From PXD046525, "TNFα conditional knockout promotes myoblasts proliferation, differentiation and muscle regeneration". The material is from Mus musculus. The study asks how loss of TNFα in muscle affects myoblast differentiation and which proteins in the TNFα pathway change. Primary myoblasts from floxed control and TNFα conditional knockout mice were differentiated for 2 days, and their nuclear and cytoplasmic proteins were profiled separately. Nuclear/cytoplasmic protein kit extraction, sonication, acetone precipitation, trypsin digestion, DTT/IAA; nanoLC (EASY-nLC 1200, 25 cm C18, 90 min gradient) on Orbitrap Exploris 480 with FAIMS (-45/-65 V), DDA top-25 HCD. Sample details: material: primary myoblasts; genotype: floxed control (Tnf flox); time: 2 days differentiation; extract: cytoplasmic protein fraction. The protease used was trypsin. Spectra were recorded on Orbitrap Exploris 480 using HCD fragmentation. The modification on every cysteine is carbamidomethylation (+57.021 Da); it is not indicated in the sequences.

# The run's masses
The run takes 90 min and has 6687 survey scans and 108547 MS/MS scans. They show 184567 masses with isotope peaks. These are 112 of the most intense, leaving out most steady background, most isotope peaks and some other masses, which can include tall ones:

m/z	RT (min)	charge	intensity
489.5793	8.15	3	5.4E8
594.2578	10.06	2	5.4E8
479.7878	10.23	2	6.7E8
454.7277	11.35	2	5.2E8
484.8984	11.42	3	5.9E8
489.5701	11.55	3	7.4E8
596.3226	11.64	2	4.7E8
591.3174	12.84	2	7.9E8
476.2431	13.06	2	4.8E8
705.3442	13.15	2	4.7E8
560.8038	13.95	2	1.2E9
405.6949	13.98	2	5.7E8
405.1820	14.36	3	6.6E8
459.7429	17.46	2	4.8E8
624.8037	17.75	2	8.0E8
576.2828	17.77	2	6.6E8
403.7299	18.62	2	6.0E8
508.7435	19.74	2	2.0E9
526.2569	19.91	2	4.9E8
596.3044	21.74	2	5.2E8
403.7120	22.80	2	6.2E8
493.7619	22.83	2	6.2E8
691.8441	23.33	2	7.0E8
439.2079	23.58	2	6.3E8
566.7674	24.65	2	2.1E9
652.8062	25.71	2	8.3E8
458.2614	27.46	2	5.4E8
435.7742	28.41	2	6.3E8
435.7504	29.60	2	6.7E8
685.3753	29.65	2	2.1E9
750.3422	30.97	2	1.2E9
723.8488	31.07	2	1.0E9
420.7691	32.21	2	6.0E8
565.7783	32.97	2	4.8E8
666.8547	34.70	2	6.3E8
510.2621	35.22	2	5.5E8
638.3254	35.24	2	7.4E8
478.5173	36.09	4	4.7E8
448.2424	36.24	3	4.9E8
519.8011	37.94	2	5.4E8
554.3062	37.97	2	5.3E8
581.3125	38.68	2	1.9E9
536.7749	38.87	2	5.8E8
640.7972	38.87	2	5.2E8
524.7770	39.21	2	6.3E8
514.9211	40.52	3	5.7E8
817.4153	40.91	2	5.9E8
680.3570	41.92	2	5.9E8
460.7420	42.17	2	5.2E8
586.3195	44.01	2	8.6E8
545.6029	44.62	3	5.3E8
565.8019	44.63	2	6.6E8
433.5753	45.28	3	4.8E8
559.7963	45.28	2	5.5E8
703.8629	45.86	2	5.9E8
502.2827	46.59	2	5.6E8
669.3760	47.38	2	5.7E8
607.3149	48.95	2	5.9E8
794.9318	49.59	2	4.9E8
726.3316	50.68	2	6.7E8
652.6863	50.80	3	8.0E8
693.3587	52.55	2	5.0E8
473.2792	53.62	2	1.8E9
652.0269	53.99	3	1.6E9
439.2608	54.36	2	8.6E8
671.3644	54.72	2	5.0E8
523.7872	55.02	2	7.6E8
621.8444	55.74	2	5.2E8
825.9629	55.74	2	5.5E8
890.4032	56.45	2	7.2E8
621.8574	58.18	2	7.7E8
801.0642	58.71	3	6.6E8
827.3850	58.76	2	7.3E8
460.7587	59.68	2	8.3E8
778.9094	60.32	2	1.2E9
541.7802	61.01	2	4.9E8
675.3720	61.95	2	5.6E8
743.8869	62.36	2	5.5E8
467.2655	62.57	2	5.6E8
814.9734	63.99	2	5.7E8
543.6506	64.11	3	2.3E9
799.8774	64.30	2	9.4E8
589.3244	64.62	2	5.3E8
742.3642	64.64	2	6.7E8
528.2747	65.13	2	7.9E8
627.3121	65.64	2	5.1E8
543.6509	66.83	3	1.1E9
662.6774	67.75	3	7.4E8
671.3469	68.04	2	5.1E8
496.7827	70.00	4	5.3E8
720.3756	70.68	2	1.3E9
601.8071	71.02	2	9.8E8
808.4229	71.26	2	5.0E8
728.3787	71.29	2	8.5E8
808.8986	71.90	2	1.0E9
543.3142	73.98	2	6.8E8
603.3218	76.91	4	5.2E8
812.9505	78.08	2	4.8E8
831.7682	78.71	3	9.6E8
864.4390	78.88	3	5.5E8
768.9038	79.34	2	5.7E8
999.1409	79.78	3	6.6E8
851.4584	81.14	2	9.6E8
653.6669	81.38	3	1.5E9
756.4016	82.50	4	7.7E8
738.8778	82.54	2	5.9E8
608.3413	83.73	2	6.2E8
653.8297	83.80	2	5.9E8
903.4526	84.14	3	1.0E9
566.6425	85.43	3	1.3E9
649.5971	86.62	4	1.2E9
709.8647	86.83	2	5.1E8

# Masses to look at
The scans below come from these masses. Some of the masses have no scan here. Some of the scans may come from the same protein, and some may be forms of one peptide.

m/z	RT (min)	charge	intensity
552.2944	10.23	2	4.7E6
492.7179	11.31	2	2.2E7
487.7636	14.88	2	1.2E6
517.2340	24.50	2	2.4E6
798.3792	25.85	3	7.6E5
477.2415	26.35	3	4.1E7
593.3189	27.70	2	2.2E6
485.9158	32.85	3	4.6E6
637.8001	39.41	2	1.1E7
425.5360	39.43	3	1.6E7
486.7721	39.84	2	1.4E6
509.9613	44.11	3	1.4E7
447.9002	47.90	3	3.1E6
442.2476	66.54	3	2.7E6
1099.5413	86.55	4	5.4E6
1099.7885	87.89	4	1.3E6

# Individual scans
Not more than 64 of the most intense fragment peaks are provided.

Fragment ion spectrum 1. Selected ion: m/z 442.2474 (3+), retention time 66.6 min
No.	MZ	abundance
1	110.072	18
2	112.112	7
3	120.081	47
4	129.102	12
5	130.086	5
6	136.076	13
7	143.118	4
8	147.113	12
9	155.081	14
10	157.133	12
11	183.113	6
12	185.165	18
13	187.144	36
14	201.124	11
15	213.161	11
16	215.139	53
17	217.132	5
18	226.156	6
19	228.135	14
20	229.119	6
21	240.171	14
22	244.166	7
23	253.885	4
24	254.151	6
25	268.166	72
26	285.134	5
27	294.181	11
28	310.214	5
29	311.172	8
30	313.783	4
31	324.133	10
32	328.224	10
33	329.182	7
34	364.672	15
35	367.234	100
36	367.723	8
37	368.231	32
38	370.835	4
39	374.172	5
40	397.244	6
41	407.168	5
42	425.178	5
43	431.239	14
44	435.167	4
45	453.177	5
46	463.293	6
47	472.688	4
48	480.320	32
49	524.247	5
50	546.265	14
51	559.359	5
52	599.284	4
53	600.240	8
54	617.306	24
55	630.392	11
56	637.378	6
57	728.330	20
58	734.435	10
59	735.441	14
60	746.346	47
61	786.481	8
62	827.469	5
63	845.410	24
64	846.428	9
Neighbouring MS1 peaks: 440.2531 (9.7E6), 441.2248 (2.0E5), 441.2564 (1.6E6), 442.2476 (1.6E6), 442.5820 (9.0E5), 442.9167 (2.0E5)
Putative peptide: [Delta:H(2)C(2)]-IQVLVEADHFK (very likely)
Interpreted peaks:
mz,ion
110.072,imm(H)
112.112,a1
120.081,imm(F)
129.102,y1-H2O
130.086,y1-NH3
147.113,y1
185.165,internal VL-CO
201.124,internal VE-CO
213.161,internal VL
228.135,internal QV
229.119,internal VE
240.171,a2
268.166,b2
285.134,internal HF
294.181,y2
324.133,internal ADH
364.672,y6-H2O²⁺
367.234,b3
431.239,y3
463.293,b4-NH3
480.320,b4
546.265,y4
617.306,y5
728.330,y6-H2O
746.346,y6
845.410,y7

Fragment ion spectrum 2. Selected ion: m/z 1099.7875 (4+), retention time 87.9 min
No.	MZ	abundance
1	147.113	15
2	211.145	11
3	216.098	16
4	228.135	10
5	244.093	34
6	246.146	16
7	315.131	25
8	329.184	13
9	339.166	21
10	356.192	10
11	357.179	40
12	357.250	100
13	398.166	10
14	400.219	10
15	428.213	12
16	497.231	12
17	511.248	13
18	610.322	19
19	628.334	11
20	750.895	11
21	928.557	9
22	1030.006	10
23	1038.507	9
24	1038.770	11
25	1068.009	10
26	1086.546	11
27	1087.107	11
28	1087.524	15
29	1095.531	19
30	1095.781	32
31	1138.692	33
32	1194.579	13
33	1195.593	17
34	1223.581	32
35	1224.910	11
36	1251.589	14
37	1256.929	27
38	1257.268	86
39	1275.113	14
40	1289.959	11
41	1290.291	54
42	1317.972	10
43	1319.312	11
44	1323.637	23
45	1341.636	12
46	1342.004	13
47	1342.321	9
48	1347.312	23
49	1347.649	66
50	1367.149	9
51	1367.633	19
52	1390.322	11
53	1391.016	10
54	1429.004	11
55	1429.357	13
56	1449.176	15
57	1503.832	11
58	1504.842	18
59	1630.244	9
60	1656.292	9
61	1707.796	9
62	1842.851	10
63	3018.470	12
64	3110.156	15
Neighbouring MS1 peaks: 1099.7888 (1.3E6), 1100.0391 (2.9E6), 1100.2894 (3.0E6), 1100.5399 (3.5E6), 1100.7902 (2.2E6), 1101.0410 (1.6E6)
Putative peptide: LN[Deamidated]QATVTSNRPGLFYGQCSEICGSNHSFMPIVLEMVPLK (toss-up); else LNQ[Deamidated]ATVTSNRPGLFYGQCSEICGSNHSFMPIVLEMVPLK (long shot)
Interpreted peaks for the leading candidate:
mz,ion
147.113,y1
211.145,internal PI
216.098,internal N[Deamidated]Q-CO
244.093,internal N[Deamidated]Q
315.131,internal N[Deamidated]QA
329.184,a3
339.166,b3-H2O
357.179,b3
357.250,y3
400.219,a4
428.213,b4
511.248,b5-H2O
610.322,b6-H2O
628.334,b6
750.895,b14²⁺
928.557,y8
1030.006,y18²⁺
1086.546,b10
1095.531,precursor-NH3⁴⁺
1095.781,precursor-NH3⁴⁺+i
1138.692,y10
1194.579,y21²⁺
1223.581,b12-NH3
1256.929,y33³⁺
1257.268,y33³⁺+i
1289.959,y34³⁺
1323.637,y35³⁺
1347.312,b36³⁺
1347.649,b36³⁺+i
1367.149,y24²⁺
1503.832,y13
1504.842,y13+i

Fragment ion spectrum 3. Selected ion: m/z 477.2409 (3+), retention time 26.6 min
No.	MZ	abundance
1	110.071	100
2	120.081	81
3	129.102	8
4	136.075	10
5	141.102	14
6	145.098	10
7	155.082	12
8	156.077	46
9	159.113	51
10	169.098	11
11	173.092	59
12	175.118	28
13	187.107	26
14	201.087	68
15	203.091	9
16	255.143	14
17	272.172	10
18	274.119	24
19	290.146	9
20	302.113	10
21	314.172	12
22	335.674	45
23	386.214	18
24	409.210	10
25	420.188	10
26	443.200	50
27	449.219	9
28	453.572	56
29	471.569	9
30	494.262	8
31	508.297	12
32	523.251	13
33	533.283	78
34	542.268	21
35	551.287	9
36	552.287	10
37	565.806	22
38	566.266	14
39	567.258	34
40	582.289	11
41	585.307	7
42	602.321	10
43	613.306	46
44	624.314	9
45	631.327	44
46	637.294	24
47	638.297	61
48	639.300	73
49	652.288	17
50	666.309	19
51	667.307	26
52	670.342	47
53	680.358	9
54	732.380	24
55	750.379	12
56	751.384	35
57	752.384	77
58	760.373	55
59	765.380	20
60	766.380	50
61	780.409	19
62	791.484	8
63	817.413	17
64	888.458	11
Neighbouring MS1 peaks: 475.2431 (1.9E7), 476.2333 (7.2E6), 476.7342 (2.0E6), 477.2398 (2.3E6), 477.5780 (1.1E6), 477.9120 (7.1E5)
Putative peptide: RGNDVAFHFNPR (near certain)
Interpreted peaks:
mz,ion
110.071,imm(H)
120.081,imm(F)
156.077,b3-NH3²⁺
175.118,y1
255.143,y2-NH3
272.172,y2
335.674,y5²⁺
386.214,y3
409.210,y6²⁺
443.200,b4
449.219,b8²⁺
471.569,precursor-NH3³⁺
494.262,y8²⁺
533.283,y4
542.268,b5
585.307,a6
613.306,b6
670.342,y5
732.380,a7
760.373,b7
817.413,y6

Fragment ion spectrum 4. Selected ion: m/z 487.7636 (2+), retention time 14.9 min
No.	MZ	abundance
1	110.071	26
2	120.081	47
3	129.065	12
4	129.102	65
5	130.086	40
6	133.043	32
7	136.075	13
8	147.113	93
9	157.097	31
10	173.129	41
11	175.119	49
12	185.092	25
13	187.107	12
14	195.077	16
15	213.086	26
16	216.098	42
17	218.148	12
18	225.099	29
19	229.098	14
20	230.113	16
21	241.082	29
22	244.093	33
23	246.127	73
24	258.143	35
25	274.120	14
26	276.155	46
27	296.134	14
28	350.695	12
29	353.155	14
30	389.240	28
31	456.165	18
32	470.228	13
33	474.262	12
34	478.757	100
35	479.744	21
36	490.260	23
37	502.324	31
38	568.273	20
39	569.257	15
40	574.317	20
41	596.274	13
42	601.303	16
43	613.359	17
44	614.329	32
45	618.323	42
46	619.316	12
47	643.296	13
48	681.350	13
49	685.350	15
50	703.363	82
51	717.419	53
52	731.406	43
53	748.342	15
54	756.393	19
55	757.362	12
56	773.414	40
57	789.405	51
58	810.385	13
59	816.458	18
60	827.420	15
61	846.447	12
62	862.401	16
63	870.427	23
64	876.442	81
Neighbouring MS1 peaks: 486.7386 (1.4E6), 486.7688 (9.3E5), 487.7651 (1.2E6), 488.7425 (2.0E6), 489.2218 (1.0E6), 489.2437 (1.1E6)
Putative peptide: QESQLLEK (near certain)
Interpreted peaks:
mz,ion
129.102,y1-H2O
130.086,y1-NH3
147.113,y1
230.113,a2
241.082,b2-NH3
258.143,y2-H2O
276.155,y2
350.695,y6-NH3²⁺
389.240,y3
478.757,precursor-H2O²⁺
502.324,y4
568.273,b5-H2O
569.257,b5-NH3
613.359,y5-NH3
717.419,y6

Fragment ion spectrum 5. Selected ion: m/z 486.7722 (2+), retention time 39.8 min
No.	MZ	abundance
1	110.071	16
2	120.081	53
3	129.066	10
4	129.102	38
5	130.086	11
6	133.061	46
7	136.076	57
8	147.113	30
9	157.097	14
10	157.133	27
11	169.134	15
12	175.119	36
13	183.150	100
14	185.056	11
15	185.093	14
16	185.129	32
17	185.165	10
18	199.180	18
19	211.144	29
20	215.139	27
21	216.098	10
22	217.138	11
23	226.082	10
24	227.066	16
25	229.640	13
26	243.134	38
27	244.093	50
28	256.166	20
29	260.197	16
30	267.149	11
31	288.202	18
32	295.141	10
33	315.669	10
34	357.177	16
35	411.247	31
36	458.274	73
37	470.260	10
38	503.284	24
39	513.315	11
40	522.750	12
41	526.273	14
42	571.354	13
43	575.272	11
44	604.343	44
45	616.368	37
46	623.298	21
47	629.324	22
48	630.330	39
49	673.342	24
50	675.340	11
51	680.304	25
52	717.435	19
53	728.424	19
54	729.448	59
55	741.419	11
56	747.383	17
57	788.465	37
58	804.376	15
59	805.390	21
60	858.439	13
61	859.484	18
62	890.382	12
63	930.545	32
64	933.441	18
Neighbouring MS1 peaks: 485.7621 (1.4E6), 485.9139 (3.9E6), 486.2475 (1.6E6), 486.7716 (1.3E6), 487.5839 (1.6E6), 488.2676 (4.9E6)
Putative peptide: DQLINELK (near certain)
Interpreted peaks:
mz,ion
129.102,y1-H2O
130.086,y1-NH3
147.113,y1
216.098,a2
226.082,b2-H2O
227.066,b2-NH3
244.093,b2
260.197,y2
357.177,b3
470.260,b4
503.284,y4
616.368,y5
729.448,y6

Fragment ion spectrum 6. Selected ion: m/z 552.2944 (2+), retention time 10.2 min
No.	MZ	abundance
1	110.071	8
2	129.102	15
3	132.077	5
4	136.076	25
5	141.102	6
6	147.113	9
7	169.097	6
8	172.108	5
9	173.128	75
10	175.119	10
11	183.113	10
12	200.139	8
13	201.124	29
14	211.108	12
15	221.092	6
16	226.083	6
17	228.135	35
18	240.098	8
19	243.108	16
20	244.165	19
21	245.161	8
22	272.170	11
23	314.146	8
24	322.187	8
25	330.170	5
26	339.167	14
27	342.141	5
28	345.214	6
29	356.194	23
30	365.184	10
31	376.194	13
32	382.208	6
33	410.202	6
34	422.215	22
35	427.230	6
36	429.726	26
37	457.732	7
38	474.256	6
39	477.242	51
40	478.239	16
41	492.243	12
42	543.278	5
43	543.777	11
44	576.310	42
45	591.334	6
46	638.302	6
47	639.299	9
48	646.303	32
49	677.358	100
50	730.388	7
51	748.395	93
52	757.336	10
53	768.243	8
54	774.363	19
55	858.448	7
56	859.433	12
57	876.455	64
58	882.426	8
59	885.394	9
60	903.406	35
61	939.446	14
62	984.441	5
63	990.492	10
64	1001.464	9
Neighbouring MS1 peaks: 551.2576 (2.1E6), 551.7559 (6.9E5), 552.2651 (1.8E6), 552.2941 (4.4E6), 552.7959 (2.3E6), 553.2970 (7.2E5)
Putative peptide: LNQATVTSNR (near certain)
Interpreted peaks:
mz,ion
173.128,internal TV-CO
175.119,y1
183.113,internal TV-H2O
200.139,a2
201.124,internal TV
211.108,b2-NH3
228.135,b2
243.108,internal NQ
314.146,internal NQA
339.167,b3-NH3
356.194,b3
376.194,y3
410.202,b4-NH3
427.230,b4
429.726,y8-H2O²⁺
477.242,y4
543.777,precursor-NH3²⁺
576.310,y5
677.358,y6
730.388,y7-H2O
748.395,y7
858.448,y8-H2O
859.433,y8-NH3
876.455,y8
990.492,y9

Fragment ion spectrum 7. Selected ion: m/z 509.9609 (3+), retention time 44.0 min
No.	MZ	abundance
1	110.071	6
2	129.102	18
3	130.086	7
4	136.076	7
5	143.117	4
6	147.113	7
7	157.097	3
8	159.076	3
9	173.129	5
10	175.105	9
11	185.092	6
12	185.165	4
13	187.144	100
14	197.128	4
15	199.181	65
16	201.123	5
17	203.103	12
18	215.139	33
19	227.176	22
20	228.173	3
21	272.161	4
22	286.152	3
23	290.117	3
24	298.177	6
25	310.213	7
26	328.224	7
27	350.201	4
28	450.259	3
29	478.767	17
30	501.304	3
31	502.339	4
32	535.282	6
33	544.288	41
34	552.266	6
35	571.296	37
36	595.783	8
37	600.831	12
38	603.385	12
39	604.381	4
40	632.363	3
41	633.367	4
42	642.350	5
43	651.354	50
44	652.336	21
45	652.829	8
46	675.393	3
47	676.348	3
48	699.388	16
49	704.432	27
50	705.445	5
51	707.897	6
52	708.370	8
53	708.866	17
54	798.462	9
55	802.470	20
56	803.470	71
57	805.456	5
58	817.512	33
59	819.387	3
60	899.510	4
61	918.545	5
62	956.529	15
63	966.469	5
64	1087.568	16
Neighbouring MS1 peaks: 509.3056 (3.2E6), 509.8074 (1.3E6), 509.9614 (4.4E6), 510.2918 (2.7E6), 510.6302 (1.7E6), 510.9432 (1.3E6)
Putative peptide: LITIMGTVKPNANR (near certain)
Interpreted peaks:
mz,ion
199.181,a2
227.176,b2
286.152,y5²⁺
290.117,internal MGT
310.213,b3-H2O
328.224,b3
350.201,y6²⁺
450.259,y8²⁺
478.767,y9²⁺
535.282,y10-H2O²⁺
544.288,y10²⁺
571.296,y5
600.831,y11²⁺
642.350,y12-H2O²⁺
651.354,y12²⁺
699.388,y6
707.897,y13²⁺
798.462,y7
899.510,y8
956.529,y9
1087.568,y10

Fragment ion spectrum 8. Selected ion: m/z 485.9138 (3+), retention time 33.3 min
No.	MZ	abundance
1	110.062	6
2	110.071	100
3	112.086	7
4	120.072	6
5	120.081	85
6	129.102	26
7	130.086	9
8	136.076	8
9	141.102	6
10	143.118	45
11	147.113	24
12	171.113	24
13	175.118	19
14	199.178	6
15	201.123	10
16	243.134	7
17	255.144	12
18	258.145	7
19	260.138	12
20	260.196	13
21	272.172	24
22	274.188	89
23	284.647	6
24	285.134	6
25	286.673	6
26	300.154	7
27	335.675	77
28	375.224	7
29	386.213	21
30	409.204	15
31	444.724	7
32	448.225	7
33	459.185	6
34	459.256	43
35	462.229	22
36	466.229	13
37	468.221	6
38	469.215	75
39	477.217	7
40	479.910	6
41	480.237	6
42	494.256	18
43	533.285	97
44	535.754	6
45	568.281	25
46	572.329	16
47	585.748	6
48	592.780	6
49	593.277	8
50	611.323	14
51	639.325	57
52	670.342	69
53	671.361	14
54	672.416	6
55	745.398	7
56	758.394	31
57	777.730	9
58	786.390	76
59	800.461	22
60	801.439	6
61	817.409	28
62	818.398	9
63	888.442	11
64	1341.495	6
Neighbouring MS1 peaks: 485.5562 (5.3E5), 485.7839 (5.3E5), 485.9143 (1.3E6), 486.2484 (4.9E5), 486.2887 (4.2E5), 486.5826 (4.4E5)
Putative peptide: [Delta:H(2)C(2)]-RGNDVAFHFNPR (toss-up)
Interpreted peaks:
mz,ion
110.071,imm(H)
112.086,imm(R-NH3)
120.081,imm(F)
143.118,internal VA-CO
171.113,internal VA
175.118,y1
255.144,y2-NH3
272.172,y2
284.647,b5²⁺
285.134,internal FH
335.675,y5²⁺
386.213,y3
409.204,y6²⁺
444.724,y7²⁺
462.229,b8²⁺
469.215,b4
479.910,precursor-H2O³⁺
480.237,precursor-NH3³⁺
494.256,y8²⁺
533.285,y4
535.754,b9²⁺
568.281,b5
592.780,b10²⁺
593.277,b10²⁺+i
611.323,a6
639.325,b6
670.342,y5
758.394,a7
786.390,b7
817.409,y6
888.442,y7

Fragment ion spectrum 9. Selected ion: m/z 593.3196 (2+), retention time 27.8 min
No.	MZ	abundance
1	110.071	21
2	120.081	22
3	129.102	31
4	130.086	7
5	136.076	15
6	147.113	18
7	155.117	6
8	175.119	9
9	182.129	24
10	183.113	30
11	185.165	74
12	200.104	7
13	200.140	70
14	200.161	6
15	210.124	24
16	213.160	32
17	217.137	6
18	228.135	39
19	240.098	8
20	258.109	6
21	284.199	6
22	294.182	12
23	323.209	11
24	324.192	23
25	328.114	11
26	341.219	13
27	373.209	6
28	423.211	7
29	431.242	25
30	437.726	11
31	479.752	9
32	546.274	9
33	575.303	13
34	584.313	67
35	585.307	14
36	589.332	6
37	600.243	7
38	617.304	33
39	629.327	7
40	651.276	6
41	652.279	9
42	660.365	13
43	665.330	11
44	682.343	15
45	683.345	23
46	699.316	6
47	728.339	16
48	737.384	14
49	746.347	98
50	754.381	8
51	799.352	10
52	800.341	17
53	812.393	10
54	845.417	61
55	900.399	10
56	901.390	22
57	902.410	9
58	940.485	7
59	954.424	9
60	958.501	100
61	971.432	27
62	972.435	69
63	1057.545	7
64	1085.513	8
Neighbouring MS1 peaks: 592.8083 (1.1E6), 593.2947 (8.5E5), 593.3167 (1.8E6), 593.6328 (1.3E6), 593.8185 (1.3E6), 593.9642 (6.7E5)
Against scan 1, this peptide measures about 139.10 Da lighter. Shared peaks include that scan's y1, y2, y3, y4, y5, y6 and y7. Shifted by that mass: scan 1's b3 to 228.135 (b2 here), b4 to 341.219 (b3 here).
Putative peptide: QVLVEADHFK (near certain)
Interpreted peaks:
mz,ion
110.071,imm(H)
120.081,imm(F)
129.102,y1-H2O
130.086,y1-NH3
147.113,y1
185.165,internal VL-CO
200.140,a2
210.124,b2-H2O
213.160,internal VL
228.135,b2
294.182,y2
323.209,b3-H2O
324.192,b3-NH3
341.219,b3
423.211,y7²⁺
431.242,y3
437.726,b8-H2O²⁺
479.752,y8²⁺
546.274,y4
584.313,precursor-H2O²⁺
617.304,y5
728.339,y6-H2O
737.384,b7-H2O
746.347,y6
845.417,y7
940.485,y8-H2O
958.501,y8

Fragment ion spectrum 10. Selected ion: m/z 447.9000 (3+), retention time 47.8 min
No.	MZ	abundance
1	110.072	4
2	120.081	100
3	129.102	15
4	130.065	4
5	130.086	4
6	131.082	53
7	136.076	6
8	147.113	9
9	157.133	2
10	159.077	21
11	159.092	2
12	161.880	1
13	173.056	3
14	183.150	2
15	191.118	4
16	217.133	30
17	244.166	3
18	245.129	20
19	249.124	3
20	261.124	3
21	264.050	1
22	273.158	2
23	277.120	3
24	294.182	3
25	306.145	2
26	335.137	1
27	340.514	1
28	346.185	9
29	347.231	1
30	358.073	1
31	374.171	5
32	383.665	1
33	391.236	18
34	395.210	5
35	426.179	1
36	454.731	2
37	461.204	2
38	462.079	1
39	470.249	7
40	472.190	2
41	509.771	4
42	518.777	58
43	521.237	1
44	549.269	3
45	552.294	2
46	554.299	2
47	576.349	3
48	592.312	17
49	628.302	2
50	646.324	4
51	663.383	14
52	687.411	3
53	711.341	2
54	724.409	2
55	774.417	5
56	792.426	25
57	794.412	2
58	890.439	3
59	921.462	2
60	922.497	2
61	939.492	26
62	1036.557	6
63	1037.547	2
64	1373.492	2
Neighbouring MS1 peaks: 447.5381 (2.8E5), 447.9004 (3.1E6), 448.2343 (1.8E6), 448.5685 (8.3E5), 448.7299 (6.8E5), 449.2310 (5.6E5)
Putative peptide: SAFPFESGKPFK (near certain)
Interpreted peaks:
mz,ion
120.081,imm(F)
129.102,y1-H2O
130.086,y1-NH3
131.082,a2
147.113,y1
159.077,b2
217.133,internal FP-CO
245.129,internal FP
249.124,internal FE-CO
273.158,internal SGK
277.120,internal FE
294.182,y2
306.145,b3
346.185,y9³⁺
374.171,internal PFE
391.236,y3
395.210,y10³⁺
461.204,internal PFES
470.249,y8²⁺
509.771,y9-H2O²⁺
518.777,y9²⁺
521.237,internal FPFE
576.349,y5
592.312,y10²⁺
646.324,internal PFESGK
663.383,y6
774.417,y7-H2O
792.426,y7
939.492,y8
1036.557,y9

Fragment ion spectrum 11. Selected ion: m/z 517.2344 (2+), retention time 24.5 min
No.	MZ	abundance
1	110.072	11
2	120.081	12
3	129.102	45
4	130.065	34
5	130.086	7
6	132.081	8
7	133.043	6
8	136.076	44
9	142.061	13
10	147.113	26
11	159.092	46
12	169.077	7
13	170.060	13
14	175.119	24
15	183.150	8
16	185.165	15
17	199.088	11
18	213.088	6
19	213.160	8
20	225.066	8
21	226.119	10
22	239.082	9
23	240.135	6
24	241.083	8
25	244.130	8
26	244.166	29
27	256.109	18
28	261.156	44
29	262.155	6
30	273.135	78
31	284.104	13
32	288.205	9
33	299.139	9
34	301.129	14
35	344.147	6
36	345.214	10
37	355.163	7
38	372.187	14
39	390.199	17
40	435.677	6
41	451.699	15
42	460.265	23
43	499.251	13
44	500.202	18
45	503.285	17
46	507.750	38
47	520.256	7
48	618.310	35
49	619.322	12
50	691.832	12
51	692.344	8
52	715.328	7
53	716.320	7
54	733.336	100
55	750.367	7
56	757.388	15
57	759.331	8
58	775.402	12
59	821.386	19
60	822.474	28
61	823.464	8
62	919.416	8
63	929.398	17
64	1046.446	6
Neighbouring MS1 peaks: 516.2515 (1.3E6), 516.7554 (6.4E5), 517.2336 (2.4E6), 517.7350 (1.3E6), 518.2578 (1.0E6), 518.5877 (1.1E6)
Putative peptide: NWDDIENK (near certain)
Interpreted peaks:
mz,ion
129.102,y1-H2O
130.086,y1-NH3
147.113,y1
159.092,imm(W)
244.130,y2-NH3
261.156,y2
273.135,a2
284.104,b2-NH3
301.129,b2
344.147,internal DDI
372.187,y3-H2O
390.199,y3
451.699,y7-NH3²⁺
503.285,y4
618.310,y5
715.328,y6-H2O
733.336,y6
919.416,y7

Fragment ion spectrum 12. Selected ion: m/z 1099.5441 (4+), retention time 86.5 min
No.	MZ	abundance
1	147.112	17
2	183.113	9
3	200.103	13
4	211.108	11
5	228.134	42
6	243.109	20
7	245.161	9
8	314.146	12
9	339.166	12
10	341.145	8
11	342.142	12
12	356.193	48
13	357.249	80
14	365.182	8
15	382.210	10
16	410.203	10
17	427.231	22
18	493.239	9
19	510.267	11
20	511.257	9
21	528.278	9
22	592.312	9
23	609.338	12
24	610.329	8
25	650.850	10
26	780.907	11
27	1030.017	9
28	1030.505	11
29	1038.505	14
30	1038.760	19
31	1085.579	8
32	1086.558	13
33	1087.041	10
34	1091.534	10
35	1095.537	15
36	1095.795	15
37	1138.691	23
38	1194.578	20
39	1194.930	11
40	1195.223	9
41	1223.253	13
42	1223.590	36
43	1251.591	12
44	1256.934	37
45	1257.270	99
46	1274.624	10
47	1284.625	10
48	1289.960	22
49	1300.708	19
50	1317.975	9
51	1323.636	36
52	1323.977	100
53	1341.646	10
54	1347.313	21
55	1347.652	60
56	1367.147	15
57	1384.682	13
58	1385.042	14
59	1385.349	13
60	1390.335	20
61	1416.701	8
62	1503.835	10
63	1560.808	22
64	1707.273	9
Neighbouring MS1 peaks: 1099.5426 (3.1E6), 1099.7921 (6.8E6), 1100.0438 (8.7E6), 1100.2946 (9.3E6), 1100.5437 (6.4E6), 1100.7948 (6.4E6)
Relative to scan 6, this peptide measures about 3291.57 Da heavier. Shared peaks include that scan's b2, b3 and b4.
Putative peptide: LNQATVTSNRPGLFYGQCSEICGSNHSFMPIVLEMVPLK (very likely)
Interpreted peaks:
mz,ion
147.112,y1
200.103,internal QA
211.108,b2-NH3
228.134,b2
243.109,internal NQ
314.146,internal NQA
339.166,b3-NH3
356.193,b3
357.249,y3
410.203,b4-NH3
427.231,b4
510.267,b5-H2O
511.257,b5-NH3
528.278,b5
609.338,b6-H2O
610.329,b6-NH3
1030.017,y18²⁺
1085.579,b10
1086.558,y19²⁺
1138.691,y10
1194.578,y21²⁺
1223.253,y32³⁺
1223.590,y32³⁺+i
1256.934,y33³⁺
1257.270,y33³⁺+i
1274.624,y22²⁺
1289.960,y34³⁺
1323.636,y35³⁺
1323.977,y35³⁺+i
1347.313,y36³⁺
1347.652,y36³⁺+i
1367.147,y24²⁺
1503.835,y13

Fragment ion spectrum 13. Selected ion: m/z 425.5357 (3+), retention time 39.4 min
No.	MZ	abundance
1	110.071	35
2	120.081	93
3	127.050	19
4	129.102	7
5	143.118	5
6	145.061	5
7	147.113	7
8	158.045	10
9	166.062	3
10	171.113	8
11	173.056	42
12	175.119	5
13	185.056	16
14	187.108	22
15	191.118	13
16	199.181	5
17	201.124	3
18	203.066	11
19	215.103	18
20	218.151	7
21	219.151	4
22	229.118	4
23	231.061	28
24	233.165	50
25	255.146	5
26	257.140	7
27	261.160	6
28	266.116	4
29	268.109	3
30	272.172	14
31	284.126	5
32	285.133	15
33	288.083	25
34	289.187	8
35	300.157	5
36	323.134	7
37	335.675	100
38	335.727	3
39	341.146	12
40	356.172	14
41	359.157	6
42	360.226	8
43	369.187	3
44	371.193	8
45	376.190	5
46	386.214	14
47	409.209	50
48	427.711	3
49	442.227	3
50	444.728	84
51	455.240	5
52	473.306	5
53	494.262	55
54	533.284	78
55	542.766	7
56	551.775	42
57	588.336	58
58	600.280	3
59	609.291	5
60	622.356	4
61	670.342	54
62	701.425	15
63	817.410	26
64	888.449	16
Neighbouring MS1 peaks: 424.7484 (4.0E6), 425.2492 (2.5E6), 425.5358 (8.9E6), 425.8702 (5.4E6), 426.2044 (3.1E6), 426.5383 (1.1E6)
Relative to scan 3, the neutral mass is about 155.12 Da lighter. Recurring here: scan 3's y2, y3, y4, y5, y5²⁺, y6, y6²⁺ and y8²⁺. Moved by the same mass: scan 3's b4 to 288.083 (b3 here).
Putative peptide: GN[Deamidated]DVAFHFNPR (near certain)
Interpreted peaks:
mz,ion
110.071,imm(H)
120.081,imm(F)
143.118,internal VA-CO
145.061,a2
171.113,internal VA
173.056,b2
175.119,y1
187.108,internal DV-CO
203.066,internal N[Deamidated]D-CO
215.103,internal DV
231.061,internal N[Deamidated]D
255.146,y2-NH3
257.140,internal FH-CO
272.172,y2
285.133,internal FH
288.083,b3
335.675,y5²⁺
356.172,internal AFH
369.187,y3-NH3
386.214,y3
409.209,y6²⁺
444.728,y7²⁺
455.240,internal VAFH
494.262,y8²⁺
533.284,y4
542.766,y9-H2O²⁺
551.775,y9²⁺
600.280,y10-H2O²⁺
609.291,y10²⁺
670.342,y5
817.410,y6
888.449,y7

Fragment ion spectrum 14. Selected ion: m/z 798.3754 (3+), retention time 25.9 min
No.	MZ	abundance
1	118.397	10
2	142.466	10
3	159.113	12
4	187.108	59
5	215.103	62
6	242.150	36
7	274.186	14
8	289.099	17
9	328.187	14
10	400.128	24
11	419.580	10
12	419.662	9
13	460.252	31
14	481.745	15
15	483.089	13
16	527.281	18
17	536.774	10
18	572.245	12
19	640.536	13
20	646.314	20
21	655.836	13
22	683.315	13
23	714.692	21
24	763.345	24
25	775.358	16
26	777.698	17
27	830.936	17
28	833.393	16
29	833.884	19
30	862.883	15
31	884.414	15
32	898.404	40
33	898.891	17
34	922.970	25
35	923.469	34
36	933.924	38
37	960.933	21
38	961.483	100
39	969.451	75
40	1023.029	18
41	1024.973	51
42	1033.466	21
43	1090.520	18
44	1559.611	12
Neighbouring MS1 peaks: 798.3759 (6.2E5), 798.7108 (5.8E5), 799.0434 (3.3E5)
Putative peptide: DVLQAAAAQHQDQNQEAN[Deamidated]GEVR (near certain)
Interpreted peaks:
mz,ion
187.108,a2
215.103,b2
242.150,internal LQ
274.186,y2
328.187,b3
460.252,y4
527.281,b5
646.314,y6
763.345,y13²⁺
775.358,y7
862.883,y15²⁺
898.404,y16²⁺
933.924,y17²⁺
960.933,y18-NH3²⁺
969.451,y18²⁺
1024.973,y19-NH3²⁺
1033.466,y19²⁺

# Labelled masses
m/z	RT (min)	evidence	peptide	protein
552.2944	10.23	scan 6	LNQATVTSNR	Mtco2
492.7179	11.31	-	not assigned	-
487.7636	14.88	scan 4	QESQLLEK	Cep170
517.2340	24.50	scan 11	NWDDIENK	Cep170
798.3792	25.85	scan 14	DVLQAAAAQHQDQNQEAN[Deamidated]GEVR	Golga3
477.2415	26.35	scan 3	RGNDVAFHFNPR	Lgals3
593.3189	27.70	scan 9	QVLVEADHFK	Lgals3
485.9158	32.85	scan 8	[Delta:H(2)C(2)]-RGNDVAFHFNPR (only a guess)	Lgals3, if the peptide is right
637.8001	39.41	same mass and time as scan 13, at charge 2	GN[Deamidated]DVAFHFNPR	Lgals3
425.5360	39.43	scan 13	GN[Deamidated]DVAFHFNPR	Lgals3
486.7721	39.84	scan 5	DQLINELK	Golga3
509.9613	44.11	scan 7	LITIMGTVKPNANR	Lgals3
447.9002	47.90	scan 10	SAFPFESGKPFK	Lgals3
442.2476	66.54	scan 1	[Delta:H(2)C(2)]-IQVLVEADHFK	Lgals3
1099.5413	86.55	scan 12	LNQATVTSNRPGLFYGQCSEICGSNHSFMPIVLEMVPLK	Mtco2
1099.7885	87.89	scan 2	LN[Deamidated]QATVTSNRPGLFYGQCSEICGSNHSFMPIVLEMVPLK (site uncertain)	Mtco2

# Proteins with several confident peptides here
- Scans 1, 3, 7, 9, 10 and 13: 6 peptides of Galectin-3 (Lgals3, P16110). These scans cover residues 145-158, 165-176 and 202-224 of its 264 residues. Scan 8 may belong here too.
- Scans 2, 6 and 12: 2 peptides of Cytochrome c oxidase subunit 2 (Mtco2, P00405). These scans cover residues 179-217 of its 227 residues.
- Scans 4 and 11: 2 peptides of Centrosomal protein of 170 kDa (Cep170, Q6A065). These scans cover residues 775-782 and 1449-1456 of its 1588 residues.
- Scans 5 and 14: 2 peptides of Golgin subfamily A member 3 (Golga3, P55937). These scans cover residues 359-380 and 859-866 of its 1487 residues.